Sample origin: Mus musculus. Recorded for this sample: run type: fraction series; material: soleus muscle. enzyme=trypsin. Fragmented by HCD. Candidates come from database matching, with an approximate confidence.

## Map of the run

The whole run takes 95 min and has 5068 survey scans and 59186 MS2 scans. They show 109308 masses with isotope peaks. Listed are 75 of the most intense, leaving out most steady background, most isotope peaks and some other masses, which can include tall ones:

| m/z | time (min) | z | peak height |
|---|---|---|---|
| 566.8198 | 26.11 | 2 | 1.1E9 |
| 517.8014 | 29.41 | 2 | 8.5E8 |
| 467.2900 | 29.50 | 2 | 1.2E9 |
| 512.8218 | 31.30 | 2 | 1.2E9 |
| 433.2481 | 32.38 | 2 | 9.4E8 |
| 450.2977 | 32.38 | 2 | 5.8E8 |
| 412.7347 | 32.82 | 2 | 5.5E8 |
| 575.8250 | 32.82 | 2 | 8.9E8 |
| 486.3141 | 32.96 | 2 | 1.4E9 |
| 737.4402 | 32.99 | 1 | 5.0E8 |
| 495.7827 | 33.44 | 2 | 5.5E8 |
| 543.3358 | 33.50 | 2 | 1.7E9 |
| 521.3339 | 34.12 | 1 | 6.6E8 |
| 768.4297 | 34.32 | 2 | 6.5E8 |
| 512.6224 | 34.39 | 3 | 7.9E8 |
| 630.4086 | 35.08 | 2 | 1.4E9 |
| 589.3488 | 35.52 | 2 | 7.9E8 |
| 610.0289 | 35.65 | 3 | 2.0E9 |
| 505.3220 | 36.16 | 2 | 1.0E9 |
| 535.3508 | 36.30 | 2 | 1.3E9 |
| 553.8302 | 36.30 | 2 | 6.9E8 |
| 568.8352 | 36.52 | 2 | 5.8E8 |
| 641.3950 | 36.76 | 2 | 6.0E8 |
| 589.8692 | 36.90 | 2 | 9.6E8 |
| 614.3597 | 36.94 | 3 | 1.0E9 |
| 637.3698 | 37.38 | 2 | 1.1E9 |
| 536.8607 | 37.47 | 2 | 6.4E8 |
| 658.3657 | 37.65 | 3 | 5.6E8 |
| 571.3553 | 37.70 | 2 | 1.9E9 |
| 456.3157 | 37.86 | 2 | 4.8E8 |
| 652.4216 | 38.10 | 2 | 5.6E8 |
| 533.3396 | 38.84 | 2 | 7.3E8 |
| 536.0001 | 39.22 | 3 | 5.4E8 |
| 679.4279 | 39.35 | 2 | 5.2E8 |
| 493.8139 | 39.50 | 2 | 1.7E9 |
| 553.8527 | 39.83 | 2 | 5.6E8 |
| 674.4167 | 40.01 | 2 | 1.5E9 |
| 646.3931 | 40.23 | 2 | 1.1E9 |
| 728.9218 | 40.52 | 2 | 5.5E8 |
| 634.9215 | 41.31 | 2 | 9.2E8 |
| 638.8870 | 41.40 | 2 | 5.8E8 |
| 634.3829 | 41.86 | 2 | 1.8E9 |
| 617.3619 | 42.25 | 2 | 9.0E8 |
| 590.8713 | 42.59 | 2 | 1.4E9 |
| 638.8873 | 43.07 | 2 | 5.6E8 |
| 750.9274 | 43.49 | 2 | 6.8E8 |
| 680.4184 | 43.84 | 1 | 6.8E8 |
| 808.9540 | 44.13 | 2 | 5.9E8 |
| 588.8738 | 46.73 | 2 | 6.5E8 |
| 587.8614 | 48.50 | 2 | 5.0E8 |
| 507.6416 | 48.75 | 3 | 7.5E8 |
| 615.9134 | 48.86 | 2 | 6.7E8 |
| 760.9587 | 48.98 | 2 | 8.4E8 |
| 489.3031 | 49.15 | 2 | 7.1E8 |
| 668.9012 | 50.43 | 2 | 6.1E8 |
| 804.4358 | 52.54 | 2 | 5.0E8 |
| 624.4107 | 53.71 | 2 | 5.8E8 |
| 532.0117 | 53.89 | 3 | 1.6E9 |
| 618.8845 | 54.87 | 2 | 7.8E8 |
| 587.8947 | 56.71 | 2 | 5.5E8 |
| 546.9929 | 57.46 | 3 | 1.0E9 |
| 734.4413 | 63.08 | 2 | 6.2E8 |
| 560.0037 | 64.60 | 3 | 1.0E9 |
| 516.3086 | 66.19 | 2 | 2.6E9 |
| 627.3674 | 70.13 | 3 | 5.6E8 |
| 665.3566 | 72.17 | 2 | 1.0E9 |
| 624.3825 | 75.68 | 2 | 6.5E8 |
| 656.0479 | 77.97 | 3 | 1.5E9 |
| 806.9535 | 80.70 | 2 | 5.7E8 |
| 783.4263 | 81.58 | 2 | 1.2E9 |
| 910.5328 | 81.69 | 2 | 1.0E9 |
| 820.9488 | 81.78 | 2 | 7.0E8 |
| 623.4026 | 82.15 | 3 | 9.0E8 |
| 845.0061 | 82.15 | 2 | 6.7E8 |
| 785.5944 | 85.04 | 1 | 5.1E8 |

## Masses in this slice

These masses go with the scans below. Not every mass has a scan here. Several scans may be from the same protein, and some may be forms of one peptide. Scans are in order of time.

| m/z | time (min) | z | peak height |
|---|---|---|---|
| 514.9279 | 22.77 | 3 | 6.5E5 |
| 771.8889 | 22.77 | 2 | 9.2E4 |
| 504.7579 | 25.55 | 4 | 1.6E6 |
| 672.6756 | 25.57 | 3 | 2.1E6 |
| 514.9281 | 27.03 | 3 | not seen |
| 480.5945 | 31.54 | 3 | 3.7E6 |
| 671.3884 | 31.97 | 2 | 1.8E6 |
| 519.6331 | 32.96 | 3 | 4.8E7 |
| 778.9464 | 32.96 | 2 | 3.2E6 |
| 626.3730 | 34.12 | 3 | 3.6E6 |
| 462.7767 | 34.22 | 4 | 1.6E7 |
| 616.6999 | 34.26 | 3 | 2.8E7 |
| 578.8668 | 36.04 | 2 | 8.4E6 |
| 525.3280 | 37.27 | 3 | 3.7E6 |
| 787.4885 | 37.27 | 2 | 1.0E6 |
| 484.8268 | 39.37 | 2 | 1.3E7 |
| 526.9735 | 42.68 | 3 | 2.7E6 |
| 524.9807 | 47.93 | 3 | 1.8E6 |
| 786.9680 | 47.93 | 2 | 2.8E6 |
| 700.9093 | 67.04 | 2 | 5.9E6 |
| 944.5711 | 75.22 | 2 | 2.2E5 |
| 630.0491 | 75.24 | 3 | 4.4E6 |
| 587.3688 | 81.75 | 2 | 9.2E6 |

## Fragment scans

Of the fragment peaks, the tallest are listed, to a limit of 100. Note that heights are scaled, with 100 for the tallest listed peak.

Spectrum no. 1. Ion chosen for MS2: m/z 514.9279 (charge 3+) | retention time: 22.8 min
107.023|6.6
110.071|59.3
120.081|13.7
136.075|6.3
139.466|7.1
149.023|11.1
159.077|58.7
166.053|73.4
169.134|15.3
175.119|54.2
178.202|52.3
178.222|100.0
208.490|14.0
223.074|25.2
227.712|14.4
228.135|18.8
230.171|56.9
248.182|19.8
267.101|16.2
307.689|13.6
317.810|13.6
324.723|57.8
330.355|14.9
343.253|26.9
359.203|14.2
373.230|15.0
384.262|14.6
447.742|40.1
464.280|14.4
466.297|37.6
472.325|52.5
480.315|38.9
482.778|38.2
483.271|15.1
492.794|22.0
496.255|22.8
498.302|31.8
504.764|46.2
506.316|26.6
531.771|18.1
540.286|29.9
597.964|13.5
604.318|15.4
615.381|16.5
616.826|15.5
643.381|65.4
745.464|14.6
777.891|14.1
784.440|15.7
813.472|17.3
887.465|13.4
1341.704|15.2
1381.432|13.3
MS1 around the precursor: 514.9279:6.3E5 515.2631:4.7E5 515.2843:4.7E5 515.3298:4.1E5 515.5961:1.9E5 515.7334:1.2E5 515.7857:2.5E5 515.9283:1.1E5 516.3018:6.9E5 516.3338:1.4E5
Possible peptides: {"[+229.1629]-LYHHNNAQLGM[+15.9949]": "firm"}
Fragment ions:
- 166.053: y1
- 643.381: b3
- 110.071: imm(H)
- 159.077: y2-CH4SO
- 230.171: tag ion
- 504.764: b6++
- 447.742: b5++
- 540.286: b7++
- 343.253: b1
- 506.316: b2
- 223.074: y2
- 496.255: b6-NH3++
- 531.771: b7-NH3++
- 615.381: a3
- 604.318: b8++
- 136.075: imm(Y)

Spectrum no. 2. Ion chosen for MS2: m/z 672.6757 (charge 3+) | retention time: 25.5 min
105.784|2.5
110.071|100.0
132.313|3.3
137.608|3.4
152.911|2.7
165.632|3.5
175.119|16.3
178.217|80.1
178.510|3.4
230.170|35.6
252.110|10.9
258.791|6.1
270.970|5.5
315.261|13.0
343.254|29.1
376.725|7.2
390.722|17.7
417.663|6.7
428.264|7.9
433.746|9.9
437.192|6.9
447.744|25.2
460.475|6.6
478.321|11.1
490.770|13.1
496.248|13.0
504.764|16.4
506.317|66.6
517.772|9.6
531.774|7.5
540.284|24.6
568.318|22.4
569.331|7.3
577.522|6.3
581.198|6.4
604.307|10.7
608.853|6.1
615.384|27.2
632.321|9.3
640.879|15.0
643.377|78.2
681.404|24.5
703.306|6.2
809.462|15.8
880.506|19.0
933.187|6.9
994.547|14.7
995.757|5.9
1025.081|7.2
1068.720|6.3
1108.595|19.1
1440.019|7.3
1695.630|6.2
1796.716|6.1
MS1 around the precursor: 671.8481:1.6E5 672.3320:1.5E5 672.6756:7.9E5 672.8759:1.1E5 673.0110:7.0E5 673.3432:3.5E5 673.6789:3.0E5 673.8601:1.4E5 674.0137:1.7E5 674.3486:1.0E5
Compared with scan 1, the neutral mass is about 473.24 Da heavier. Shared peaks include that scan's b1, b2, b3, b5++, b6++, b7++ and b8++.
Possible peptides: {"[+229.1629]-LYHHNNAQLGM[+15.9949]AVM[+15.9949]R": "firm"}
Fragment ions:
- 110.071: imm(H)
- 643.377: b3
- 506.317: b2
- 230.170: tag ion
- 343.254: b1
- 615.384: a3
- 447.744: b5++
- 540.284: b7++
- 390.722: b4++
- 504.764: b6++
- 175.119: y1
- 315.261: a1
- 496.248: b6-NH3++
- 478.321: a2
- 252.110: HN internal
- 604.307: b8++
- 632.321: y6-CH4SO
- 428.264: y4-CH4SO
- 531.774: b7-NH3++
- 437.192: HNNA internal

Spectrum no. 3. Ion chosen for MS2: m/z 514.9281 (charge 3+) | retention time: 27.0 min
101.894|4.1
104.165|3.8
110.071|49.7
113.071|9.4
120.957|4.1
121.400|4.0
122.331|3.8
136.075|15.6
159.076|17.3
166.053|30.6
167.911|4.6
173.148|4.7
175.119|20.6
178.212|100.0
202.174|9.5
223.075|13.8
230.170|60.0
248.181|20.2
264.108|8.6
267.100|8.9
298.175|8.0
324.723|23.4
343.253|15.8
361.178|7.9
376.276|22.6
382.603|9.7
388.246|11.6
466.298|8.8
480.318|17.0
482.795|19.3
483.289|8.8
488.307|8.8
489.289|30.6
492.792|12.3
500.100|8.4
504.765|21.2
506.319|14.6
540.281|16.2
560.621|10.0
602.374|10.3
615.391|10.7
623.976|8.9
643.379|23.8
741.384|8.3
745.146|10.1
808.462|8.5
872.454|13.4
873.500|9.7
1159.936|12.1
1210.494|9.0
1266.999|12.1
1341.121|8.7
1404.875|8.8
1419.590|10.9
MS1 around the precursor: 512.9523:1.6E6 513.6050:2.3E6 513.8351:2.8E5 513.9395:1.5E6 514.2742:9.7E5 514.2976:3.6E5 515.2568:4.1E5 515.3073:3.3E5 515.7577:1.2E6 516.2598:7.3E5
The same precursor as scan 1, but 4 min later. Shared peaks include scan 1's b1, b2, b3, b6++, b7++, y1 and y2.
Possible peptides: {"[+229.1629]-LYHHNNAQLGM[+15.9949]": "firm"}
Fragment ions:
- 230.170: tag ion
- 110.071: imm(H)
- 166.053: y1
- 643.379: b3
- 504.765: b6++
- 159.076: y2-CH4SO
- 540.281: b7++
- 343.253: b1
- 136.075: imm(Y)
- 506.319: b2
- 223.075: y2
- 615.391: a3
- 488.307: b2-H2O

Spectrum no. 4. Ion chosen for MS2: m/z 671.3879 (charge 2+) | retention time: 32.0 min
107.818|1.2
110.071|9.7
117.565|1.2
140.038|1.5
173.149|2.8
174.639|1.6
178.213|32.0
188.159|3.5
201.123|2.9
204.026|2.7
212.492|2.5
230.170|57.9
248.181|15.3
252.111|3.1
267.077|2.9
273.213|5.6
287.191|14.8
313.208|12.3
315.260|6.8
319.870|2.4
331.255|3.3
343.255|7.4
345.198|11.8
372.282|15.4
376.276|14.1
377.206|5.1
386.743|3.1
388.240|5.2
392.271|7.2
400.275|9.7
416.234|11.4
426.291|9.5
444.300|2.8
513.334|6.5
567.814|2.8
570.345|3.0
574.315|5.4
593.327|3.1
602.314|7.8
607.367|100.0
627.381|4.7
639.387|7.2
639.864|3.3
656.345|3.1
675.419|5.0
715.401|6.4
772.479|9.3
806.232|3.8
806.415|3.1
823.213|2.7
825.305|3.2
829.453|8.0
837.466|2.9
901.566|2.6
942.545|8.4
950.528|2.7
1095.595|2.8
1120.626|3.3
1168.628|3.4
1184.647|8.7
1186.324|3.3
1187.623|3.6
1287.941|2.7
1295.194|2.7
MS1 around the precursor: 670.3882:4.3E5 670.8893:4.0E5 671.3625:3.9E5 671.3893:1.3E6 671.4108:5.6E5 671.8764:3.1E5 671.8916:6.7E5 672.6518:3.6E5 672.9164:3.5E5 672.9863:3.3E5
Possible peptides: {"[+229.1629]-DAWLNHK[+229.1629]": "firm"}
Fragment ions:
- 230.170: tag ion
- 376.276: y1
- 345.198: b1
- 416.234: b2
- 110.071: imm(H)
- 829.453: b5
- 602.314: b3
- 513.334: y2
- 715.401: b4
- 574.315: a3
- 388.240: a2
- 627.381: y3

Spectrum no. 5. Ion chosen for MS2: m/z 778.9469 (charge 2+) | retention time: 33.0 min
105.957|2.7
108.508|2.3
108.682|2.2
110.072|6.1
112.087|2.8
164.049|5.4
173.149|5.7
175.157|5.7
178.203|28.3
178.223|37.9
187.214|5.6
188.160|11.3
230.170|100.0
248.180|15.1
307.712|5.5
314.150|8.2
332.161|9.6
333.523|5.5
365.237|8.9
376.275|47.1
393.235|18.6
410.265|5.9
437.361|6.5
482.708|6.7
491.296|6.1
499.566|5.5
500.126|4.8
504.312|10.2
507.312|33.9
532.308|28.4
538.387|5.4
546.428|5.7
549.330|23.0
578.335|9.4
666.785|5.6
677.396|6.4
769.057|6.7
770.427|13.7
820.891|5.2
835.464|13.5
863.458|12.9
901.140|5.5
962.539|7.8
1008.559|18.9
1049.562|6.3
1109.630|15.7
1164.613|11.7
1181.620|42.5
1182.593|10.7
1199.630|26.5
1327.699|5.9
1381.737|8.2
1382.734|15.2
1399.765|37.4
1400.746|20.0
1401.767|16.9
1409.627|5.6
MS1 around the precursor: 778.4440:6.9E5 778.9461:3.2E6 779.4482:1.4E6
Possible peptides: {"[+229.1629]-YRPSFVSDK[+229.1629]": "firm"}
Fragment ions:
- 230.170: tag ion
- 376.275: y1
- 1181.620: b8
- 532.308: b2-NH3
- 549.330: b2
- 1008.559: y7
- 393.235: b1
- 770.427: precursor-NH3++
- 863.458: b5-NH3
- 332.161: PSF internal
- 578.335: y3
- 365.237: a1
- 314.150: PSF-H2O internal
- 962.539: b6-NH3
- 677.396: y4
- 1049.562: b7-NH3
- 491.296: y2
- 112.087: imm(R-NH3)

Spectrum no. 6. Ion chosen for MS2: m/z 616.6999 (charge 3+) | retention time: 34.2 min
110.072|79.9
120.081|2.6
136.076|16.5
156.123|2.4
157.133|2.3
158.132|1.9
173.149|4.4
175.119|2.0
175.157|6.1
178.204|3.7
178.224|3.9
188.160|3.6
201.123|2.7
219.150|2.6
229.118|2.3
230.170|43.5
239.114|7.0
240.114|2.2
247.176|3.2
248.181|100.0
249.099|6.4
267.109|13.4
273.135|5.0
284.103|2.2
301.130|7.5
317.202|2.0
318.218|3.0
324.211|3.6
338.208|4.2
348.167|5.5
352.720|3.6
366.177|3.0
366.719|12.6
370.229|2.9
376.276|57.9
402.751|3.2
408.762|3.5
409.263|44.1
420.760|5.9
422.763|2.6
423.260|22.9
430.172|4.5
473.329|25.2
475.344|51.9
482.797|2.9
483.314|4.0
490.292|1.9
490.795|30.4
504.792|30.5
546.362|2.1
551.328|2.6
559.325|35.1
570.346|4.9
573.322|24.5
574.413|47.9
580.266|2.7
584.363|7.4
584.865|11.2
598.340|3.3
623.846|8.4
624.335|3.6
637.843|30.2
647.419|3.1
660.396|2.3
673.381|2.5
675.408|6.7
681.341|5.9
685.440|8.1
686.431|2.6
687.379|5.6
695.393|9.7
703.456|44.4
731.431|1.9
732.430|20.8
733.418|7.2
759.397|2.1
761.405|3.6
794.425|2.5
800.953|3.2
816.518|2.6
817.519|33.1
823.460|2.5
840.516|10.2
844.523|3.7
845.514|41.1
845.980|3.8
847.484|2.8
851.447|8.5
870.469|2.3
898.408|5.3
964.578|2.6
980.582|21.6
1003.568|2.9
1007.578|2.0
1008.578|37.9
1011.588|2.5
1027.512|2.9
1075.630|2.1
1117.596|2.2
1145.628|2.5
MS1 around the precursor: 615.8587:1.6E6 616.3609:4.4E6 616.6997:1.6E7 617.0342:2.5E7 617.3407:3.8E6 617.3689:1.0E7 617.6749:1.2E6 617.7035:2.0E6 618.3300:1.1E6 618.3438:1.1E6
Possible peptides: {"[+229.1629]-ARSEGLYHEVVK[+229.1629] with an M+2 precursor": "good"}
Fragment ions:
- 110.072: imm(H)
- 376.276: y1
- 475.344: y2
- 574.413: y3
- 703.456: y4
- 230.170: tag ion
- 136.076: imm(Y)
- 840.516: y5
- 685.440: y4-H2O
- 420.760: y5++
- 348.167: HEV-H2O internal
- 430.172: YHE internal
- 366.177: HEV internal
- 686.431: y4-NH3
- 673.381: b4

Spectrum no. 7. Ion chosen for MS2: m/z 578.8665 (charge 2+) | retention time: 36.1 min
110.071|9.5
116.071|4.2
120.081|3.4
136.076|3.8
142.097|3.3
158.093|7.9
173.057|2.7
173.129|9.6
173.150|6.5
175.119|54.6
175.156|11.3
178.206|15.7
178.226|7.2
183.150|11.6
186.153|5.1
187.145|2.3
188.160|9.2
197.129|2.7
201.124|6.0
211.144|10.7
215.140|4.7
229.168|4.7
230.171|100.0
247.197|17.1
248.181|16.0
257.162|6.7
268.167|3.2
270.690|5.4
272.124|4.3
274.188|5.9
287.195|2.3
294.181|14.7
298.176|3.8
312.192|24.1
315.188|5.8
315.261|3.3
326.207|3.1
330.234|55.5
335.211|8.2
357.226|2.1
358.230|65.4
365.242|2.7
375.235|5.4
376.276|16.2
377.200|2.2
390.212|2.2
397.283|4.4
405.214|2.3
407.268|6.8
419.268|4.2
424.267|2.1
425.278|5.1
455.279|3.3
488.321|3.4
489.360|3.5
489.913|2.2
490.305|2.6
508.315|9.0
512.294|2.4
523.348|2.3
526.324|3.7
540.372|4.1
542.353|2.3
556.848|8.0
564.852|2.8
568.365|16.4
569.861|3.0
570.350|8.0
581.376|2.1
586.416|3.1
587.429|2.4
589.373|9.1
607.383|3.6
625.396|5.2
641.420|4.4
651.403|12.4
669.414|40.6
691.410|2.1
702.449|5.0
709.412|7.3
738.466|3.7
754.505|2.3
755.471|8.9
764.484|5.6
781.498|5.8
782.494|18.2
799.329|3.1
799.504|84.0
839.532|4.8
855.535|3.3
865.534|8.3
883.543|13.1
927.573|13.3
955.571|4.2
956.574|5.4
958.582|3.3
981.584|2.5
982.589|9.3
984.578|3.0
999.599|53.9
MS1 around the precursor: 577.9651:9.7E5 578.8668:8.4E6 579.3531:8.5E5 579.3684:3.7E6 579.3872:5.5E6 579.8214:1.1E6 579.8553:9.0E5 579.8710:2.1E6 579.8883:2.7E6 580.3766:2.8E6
Possible peptides: {"[+229.1629]-QPLTITVR": "firm"}
Fragment ions:
- 230.171: tag ion
- 799.504: y7
- 358.230: b1
- 330.234: a1
- 175.119: y1
- 669.414: b4
- 312.192: PLT internal
- 782.494: b5
- 568.365: b3
- 294.181: PLT-H2O internal
- 883.543: b6
- 651.403: b4-H2O
- 183.150: PL-CO internal
- 211.144: PL internal
- 173.129: TV-CO internal
- 589.373: y5
- 865.534: b6-H2O
- 570.350: precursor-NH3++
- 158.093: y1-NH3
- 257.162: y2-NH3
- 201.124: TV internal
- 274.188: y2
- 781.498: y7-H2O
- 764.484: b5-H2O
- 375.235: y3
- 625.396: PLTITV internal
- 425.278: PLTI internal
- 702.449: y6
- 215.140: LT internal
- 641.420: a4
- 540.372: a3
- 526.324: PLTIT internal
- 488.321: y4
- 455.279: b2
- 569.861: precursor-H2O++
- 197.129: LT-H2O internal
- 754.505: a5
- 187.145: LT-CO internal
- 357.226: y3-H2O

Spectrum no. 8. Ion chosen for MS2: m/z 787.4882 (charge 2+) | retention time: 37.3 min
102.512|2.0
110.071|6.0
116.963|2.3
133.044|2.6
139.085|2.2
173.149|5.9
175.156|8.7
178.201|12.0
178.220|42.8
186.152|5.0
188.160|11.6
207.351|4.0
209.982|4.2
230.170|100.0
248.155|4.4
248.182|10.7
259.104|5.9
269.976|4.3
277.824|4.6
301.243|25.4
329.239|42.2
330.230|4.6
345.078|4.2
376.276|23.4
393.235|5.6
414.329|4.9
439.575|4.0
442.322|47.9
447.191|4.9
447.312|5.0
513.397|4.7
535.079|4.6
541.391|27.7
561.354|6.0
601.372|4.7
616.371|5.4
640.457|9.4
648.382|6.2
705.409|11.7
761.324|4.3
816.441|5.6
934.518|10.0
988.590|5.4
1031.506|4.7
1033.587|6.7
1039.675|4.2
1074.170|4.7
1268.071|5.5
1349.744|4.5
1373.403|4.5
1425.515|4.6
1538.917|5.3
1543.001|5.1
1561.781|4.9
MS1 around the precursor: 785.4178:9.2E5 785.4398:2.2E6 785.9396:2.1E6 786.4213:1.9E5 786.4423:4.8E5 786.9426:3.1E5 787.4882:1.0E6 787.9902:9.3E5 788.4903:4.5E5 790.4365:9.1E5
Possible peptides: {"[+229.1629]-VLVVTQGSNAK[+229.1629]": "firm"}
Fragment ions:
- 230.170: tag ion
- 442.322: b2
- 329.239: b1
- 541.391: b3
- 301.243: a1
- 376.276: y1
- 705.409: y5
- 934.518: y7
- 640.457: b4
- 1033.587: y8
- 648.382: y4
- 561.354: y3
- 259.104: GSN internal
- 816.441: y6-NH3
- 447.312: y2
- 414.329: a2
- 513.397: a3

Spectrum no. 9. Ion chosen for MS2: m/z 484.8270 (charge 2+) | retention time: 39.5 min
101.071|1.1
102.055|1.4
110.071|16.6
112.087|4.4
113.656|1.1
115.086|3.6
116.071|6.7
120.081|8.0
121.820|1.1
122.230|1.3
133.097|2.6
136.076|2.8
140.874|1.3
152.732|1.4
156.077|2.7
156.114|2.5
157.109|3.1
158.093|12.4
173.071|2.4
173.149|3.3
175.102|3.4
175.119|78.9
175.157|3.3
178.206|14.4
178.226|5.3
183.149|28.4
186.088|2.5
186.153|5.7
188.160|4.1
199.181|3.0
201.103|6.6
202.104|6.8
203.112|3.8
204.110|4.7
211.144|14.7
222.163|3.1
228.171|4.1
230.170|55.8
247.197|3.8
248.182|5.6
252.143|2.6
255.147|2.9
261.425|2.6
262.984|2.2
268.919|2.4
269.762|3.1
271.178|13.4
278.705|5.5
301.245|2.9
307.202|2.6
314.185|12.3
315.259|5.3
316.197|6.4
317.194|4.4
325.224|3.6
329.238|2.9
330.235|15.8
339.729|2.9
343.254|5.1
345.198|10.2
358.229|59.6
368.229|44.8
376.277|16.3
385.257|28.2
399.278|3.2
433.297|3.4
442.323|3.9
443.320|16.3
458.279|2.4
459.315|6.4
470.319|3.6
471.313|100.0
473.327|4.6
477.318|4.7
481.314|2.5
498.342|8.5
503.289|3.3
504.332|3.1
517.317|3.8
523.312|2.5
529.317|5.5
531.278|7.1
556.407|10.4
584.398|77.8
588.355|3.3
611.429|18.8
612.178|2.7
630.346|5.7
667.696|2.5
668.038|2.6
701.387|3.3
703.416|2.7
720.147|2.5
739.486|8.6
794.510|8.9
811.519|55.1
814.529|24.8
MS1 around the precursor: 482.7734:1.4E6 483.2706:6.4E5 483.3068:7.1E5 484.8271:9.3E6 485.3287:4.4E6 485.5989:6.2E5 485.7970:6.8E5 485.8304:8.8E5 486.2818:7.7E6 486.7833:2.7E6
Possible peptides: {"[+229.1629]-AGLIPIR": "fair"}
Fragment ions:
- 471.313: b3
- 175.119: y1
- 584.398: b4
- 358.229: b2
- 230.170: tag ion
- 368.229: y3-NH3
- 183.149: IP-CO internal
- 385.257: y3
- 611.429: y5
- 443.320: a3
- 330.235: a2
- 211.144: IP internal
- 271.178: y2-NH3
- 158.093: y1-NH3
- 556.407: a4
- 498.342: y4
- 112.087: imm(R-NH3)
- 157.109: y1-H2O
- 481.314: y4-NH3

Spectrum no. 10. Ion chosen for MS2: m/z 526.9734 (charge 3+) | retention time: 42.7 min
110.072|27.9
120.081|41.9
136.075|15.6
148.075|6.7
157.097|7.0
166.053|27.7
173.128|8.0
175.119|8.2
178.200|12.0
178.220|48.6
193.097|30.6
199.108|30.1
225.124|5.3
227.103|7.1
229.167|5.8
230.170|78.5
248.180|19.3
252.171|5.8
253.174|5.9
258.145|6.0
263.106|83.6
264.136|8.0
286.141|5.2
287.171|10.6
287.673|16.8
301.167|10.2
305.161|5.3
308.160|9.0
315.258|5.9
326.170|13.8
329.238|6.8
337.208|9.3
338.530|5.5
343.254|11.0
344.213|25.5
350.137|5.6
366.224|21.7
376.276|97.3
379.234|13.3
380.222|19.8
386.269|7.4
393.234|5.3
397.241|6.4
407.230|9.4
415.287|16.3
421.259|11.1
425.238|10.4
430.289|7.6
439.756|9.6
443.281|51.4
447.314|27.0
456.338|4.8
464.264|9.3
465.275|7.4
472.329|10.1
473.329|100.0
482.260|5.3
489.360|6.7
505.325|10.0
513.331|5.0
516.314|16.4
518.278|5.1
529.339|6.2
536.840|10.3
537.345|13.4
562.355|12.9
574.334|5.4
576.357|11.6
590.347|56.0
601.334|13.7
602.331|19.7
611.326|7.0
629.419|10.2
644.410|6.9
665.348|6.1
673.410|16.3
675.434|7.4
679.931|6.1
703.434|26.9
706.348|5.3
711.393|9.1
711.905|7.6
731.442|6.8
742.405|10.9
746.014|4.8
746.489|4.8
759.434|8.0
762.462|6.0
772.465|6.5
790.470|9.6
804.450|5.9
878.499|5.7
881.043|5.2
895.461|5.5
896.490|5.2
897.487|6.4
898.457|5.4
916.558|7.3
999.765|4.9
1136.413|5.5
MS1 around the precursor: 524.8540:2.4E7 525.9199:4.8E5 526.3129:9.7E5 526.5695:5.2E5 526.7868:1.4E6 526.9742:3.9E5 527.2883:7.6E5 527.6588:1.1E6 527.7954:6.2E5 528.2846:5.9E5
Possible peptides: {"[+229.1629]-RFPEFPEAK[+229.1629]": "firm"}
Fragment ions:
- 376.276: y1
- 230.170: tag ion
- 120.081: imm(F)
- 447.314: y2
- 380.222: b4++
- 516.314: b2-NH3
- 673.410: y4
- 576.357: y3
- 742.405: b4-NH3
- 337.208: y4++
- 759.434: b4
- 430.289: y2-NH3
- 386.269: b1
- 731.442: a4

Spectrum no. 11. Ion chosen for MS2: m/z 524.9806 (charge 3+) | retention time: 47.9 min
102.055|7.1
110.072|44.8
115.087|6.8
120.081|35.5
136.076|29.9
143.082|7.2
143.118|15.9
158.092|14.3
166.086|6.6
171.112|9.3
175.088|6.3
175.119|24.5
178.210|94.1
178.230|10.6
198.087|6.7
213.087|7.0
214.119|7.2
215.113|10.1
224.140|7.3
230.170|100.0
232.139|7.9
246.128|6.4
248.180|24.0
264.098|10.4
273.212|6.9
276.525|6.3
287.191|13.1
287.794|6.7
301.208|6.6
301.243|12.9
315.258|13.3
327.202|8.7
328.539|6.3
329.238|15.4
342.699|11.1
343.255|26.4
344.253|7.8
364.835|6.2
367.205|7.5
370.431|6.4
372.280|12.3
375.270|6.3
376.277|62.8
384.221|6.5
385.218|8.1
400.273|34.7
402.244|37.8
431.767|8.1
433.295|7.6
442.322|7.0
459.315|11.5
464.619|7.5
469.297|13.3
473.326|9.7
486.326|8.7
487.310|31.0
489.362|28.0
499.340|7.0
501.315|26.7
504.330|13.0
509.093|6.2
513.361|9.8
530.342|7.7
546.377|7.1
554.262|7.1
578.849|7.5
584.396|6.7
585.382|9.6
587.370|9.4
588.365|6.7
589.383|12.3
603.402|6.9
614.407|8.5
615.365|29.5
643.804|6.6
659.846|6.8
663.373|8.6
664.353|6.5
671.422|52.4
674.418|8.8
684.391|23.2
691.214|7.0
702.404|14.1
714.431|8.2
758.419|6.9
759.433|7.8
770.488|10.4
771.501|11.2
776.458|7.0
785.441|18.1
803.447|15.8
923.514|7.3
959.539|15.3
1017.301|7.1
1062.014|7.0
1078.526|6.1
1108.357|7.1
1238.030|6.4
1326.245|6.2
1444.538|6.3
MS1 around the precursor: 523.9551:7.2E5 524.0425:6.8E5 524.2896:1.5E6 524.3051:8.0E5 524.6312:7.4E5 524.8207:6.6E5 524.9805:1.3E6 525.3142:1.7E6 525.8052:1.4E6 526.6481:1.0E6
Possible peptides: {"[+229.1629]-GLSQSTVGIVGLGR": "firm"}
Fragment ions:
- 230.170: tag ion
- 671.422: y7
- 402.244: y4
- 400.273: b2
- 487.310: b3
- 615.365: b4
- 501.315: y5
- 175.119: y1
- 684.391: b5-H2O
- 785.441: b6-H2O
- 803.447: b6
- 959.539: b8
- 158.092: y1-NH3
- 702.404: b5
- 469.297: b3-H2O
- 287.191: b1
- 372.280: a2
- 459.315: a3
- 770.488: y8
- 215.113: y2-NH3
- 587.370: a4
- 327.202: GIVG internal
- 614.407: y6
- 385.218: y4-NH3
- 232.139: y2

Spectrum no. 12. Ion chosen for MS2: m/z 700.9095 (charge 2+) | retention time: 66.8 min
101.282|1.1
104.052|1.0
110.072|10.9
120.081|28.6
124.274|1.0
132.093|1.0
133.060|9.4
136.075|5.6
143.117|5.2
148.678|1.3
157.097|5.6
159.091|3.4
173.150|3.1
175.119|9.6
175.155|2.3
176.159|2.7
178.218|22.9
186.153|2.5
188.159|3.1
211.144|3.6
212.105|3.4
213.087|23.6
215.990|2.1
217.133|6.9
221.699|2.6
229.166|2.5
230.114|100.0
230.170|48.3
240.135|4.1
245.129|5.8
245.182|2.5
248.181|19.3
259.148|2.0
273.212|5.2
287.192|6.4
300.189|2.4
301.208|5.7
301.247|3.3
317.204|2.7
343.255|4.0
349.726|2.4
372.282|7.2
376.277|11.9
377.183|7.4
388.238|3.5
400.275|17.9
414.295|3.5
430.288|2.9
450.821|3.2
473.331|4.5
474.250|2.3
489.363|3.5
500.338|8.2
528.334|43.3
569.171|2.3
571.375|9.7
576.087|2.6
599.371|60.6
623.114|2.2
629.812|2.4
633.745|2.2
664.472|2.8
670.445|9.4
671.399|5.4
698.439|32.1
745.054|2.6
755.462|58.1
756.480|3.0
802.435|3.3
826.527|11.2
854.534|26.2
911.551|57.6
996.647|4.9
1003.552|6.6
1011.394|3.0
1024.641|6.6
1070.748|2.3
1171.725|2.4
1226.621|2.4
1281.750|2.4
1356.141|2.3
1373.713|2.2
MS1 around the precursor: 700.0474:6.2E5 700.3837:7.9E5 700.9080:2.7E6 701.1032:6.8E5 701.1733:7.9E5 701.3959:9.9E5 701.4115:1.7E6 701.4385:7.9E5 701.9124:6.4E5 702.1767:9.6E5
Possible peptides: {"[+229.1629]-GLQAVGVGIFPN": "firm"}
Fragment ions:
- 230.114: y2
- 599.371: b4
- 755.462: b6
- 911.551: b8
- 230.170: tag ion
- 528.334: b3
- 698.439: b5
- 120.081: imm(F)
- 854.534: b7
- 213.087: y2-NH3
- 400.275: b2
- 571.375: a4
- 670.445: a5
- 133.060: y1
- 500.338: a3
- 377.183: y3
- 372.282: a2
- 217.133: FP-CO internal
- 1024.641: b9
- 287.192: b1
- 245.129: FP internal
- 157.097: VG internal

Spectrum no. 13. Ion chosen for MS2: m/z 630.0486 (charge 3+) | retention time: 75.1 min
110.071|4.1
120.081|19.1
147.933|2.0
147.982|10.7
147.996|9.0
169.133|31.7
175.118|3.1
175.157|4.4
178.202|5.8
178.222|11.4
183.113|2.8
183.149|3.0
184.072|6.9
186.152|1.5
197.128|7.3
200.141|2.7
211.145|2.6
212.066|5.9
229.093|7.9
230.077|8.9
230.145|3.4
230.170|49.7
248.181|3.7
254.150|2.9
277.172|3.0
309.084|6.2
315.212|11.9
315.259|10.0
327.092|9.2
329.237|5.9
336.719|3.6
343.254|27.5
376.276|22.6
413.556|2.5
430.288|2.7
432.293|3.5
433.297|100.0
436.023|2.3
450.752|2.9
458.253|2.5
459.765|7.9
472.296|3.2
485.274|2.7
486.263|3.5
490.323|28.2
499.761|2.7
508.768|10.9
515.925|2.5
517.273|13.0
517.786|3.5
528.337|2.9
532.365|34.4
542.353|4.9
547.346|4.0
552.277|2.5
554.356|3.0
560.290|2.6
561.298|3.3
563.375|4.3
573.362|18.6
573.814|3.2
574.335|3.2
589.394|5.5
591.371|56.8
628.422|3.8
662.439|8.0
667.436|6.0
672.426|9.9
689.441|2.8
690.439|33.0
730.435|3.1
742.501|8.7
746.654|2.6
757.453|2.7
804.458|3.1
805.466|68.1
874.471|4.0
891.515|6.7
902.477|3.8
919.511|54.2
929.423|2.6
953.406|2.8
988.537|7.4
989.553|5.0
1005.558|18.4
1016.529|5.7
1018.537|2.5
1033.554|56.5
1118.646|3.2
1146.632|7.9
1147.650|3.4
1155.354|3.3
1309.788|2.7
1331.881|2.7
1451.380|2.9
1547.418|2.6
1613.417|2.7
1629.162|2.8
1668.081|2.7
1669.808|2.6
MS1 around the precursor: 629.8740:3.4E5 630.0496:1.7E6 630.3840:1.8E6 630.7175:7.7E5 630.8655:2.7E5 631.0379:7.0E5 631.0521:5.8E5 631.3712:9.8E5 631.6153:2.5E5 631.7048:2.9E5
Possible peptides: {"[+229.1629]-IFTVDNNLLPVGK[+229.1629]": "firm"}
Fragment ions:
- 433.297: y2
- 805.466: b5
- 591.371: b3
- 1033.554: b7
- 919.511: b6
- 230.170: tag ion
- 532.365: y3
- 690.439: b4
- 169.133: PV-CO internal
- 490.323: b2
- 343.254: b1
- 376.276: y1
- 120.081: imm(F)
- 573.362: b3-H2O
- 1005.558: a7
- 315.212: y4++
- 315.259: a1
- 672.426: b4-H2O
- 230.077: DN internal
- 742.501: y5
- 662.439: a4
- 1146.632: b8
- 229.093: NN internal
- 197.128: PV internal
- 891.515: a6
- 1016.529: b7-NH3
- 563.375: a3
- 902.477: b6-NH3
- 1118.646: a8
- 183.149: LP-CO internal
- 254.150: PVG internal
- 211.145: LP internal

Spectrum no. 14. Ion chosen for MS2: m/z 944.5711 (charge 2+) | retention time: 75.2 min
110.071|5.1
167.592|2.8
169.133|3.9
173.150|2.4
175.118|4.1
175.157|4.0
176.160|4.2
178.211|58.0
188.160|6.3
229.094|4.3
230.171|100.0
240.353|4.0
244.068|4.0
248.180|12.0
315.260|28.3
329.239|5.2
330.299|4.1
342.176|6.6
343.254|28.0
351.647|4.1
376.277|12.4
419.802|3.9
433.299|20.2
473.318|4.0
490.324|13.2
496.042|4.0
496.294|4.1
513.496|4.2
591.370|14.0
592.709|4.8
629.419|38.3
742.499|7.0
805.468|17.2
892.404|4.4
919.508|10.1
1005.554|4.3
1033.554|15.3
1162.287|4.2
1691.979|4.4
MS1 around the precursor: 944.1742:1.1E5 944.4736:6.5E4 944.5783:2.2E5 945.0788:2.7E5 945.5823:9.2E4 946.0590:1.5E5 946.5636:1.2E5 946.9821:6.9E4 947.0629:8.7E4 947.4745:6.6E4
Same neutral mass as scan 13, at another charge and at about the same time. Shared peaks include that scan's b2, b3, b5, b6, b7, y1, y2 and y5.
Possible peptides: {"[+229.1629]-IFTVDNNLLPVGK[+229.1629]": "firm"}
Fragment ions:
- 230.171: tag ion
- 629.419: y4
- 315.260: a1
- 343.254: b1
- 433.299: y2
- 805.468: b5
- 1033.554: b7
- 591.370: b3
- 490.324: b2
- 376.277: y1
- 919.508: b6
- 742.499: y5
- 342.176: NNL internal
- 229.094: NN internal
- 1005.554: a7

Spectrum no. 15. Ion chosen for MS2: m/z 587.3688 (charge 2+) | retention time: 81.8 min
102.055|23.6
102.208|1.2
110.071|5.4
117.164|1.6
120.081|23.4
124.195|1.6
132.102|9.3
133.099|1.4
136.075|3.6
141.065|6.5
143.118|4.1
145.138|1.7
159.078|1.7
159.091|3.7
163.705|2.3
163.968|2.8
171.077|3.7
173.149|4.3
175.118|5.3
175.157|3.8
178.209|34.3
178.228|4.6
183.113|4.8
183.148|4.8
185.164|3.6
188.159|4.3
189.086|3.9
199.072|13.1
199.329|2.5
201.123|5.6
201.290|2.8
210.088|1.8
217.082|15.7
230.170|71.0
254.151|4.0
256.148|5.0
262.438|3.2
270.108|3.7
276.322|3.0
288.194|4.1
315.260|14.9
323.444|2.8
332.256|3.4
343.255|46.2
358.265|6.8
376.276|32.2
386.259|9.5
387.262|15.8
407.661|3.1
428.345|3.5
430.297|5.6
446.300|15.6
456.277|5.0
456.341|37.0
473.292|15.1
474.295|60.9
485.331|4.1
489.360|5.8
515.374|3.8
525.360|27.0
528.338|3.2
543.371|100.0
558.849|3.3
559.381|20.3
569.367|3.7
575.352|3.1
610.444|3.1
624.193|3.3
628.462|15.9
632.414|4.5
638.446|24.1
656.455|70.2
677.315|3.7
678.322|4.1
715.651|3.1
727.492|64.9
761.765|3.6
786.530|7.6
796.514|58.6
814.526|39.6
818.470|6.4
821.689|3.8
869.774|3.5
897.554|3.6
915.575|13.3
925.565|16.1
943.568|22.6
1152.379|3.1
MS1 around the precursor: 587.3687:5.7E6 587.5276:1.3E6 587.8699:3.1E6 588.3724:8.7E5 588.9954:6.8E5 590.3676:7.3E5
Possible peptides: {"[+229.1629]-LLSIASEVL": "firm"}
Fragment ions:
- 543.371: b3
- 230.170: tag ion
- 656.455: b4
- 727.492: b5
- 796.514: b6-H2O
- 343.255: b1
- 814.526: b6
- 456.341: b2
- 525.360: b3-H2O
- 638.446: b4-H2O
- 102.055: imm(E)
- 943.568: b7
- 925.565: b7-H2O
- 628.462: a4
- 217.082: SE internal
- 315.260: a1
- 915.575: a7
- 199.072: SE-H2O internal
- 132.102: y1
- 786.530: a6
- 141.065: AS-H2O internal
- 201.123: LS internal
- 183.113: LS-H2O internal
- 189.086: SE-CO internal
- 515.374: a3
- 428.345: a2
- 159.078: AS internal

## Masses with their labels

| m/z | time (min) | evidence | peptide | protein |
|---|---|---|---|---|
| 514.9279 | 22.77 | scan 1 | [+229.1629]-LYHHNNAQLGM[+15.9949] | Smyd1 |
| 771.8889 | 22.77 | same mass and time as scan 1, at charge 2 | [+229.1629]-LYHHNNAQLGM[+15.9949] | Smyd1 |
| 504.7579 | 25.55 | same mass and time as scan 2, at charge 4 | [+229.1629]-LYHHNNAQLGM[+15.9949]AVM[+15.9949]R | Smyd1 |
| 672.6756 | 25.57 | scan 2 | [+229.1629]-LYHHNNAQLGM[+15.9949]AVM[+15.9949]R | Smyd1 |
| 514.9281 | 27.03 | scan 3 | [+229.1629]-LYHHNNAQLGM[+15.9949] | Smyd1 |
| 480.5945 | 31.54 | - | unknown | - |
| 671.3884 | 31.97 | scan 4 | [+229.1629]-DAWLNHK[+229.1629] | Smyd1 |
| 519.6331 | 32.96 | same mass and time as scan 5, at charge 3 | [+229.1629]-YRPSFVSDK[+229.1629] | Ces1c |
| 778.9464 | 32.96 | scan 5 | [+229.1629]-YRPSFVSDK[+229.1629] | Ces1c |
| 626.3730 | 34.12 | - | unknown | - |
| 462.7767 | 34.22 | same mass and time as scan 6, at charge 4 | [+229.1629]-ARSEGLYHEVVK[+229.1629] with an M+2 precursor | Smyd1 |
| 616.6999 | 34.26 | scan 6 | [+229.1629]-ARSEGLYHEVVK[+229.1629] with an M+2 precursor | Smyd1 |
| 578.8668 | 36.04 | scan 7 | [+229.1629]-QPLTITVR | C3 |
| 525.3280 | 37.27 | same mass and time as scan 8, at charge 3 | [+229.1629]-VLVVTQGSNAK[+229.1629] | C3 |
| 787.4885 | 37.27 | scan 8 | [+229.1629]-VLVVTQGSNAK[+229.1629] | C3 |
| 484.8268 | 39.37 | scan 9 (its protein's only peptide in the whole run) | [+229.1629]-AGLIPIR (uncertain) | Srbd1, if the peptide is right (rests on one peptide) |
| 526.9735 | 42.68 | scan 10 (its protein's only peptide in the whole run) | [+229.1629]-RFPEFPEAK[+229.1629] | Abi3bp (rests on one peptide) |
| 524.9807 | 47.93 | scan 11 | [+229.1629]-GLSQSTVGIVGLGR | Grhpr |
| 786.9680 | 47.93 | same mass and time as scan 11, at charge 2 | [+229.1629]-GLSQSTVGIVGLGR | Grhpr |
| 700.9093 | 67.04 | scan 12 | [+229.1629]-GLQAVGVGIFPN | Smyd1 |
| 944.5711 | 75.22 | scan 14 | [+229.1629]-IFTVDNNLLPVGK[+229.1629] | C3 |
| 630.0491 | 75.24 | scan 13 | [+229.1629]-IFTVDNNLLPVGK[+229.1629] | C3 |
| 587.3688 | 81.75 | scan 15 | [+229.1629]-LLSIASEVL | Smyd1 |

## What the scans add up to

- Scans 1, 2, 3, 4, 6, 12 and 15: 6 peptides of Histone-lysine N-methyltransferase Smyd1 (Smyd1, P97443). These scans cover residues 81-87, 189-200, 319-330, 353-361 and 384-398 of its 490 residues.
- Scans 7, 8, 13 and 14: 3 peptides of Complement C3 (C3, P01027). These scans cover residues 150-162, 388-398 and 418-425 of its 1663 residues.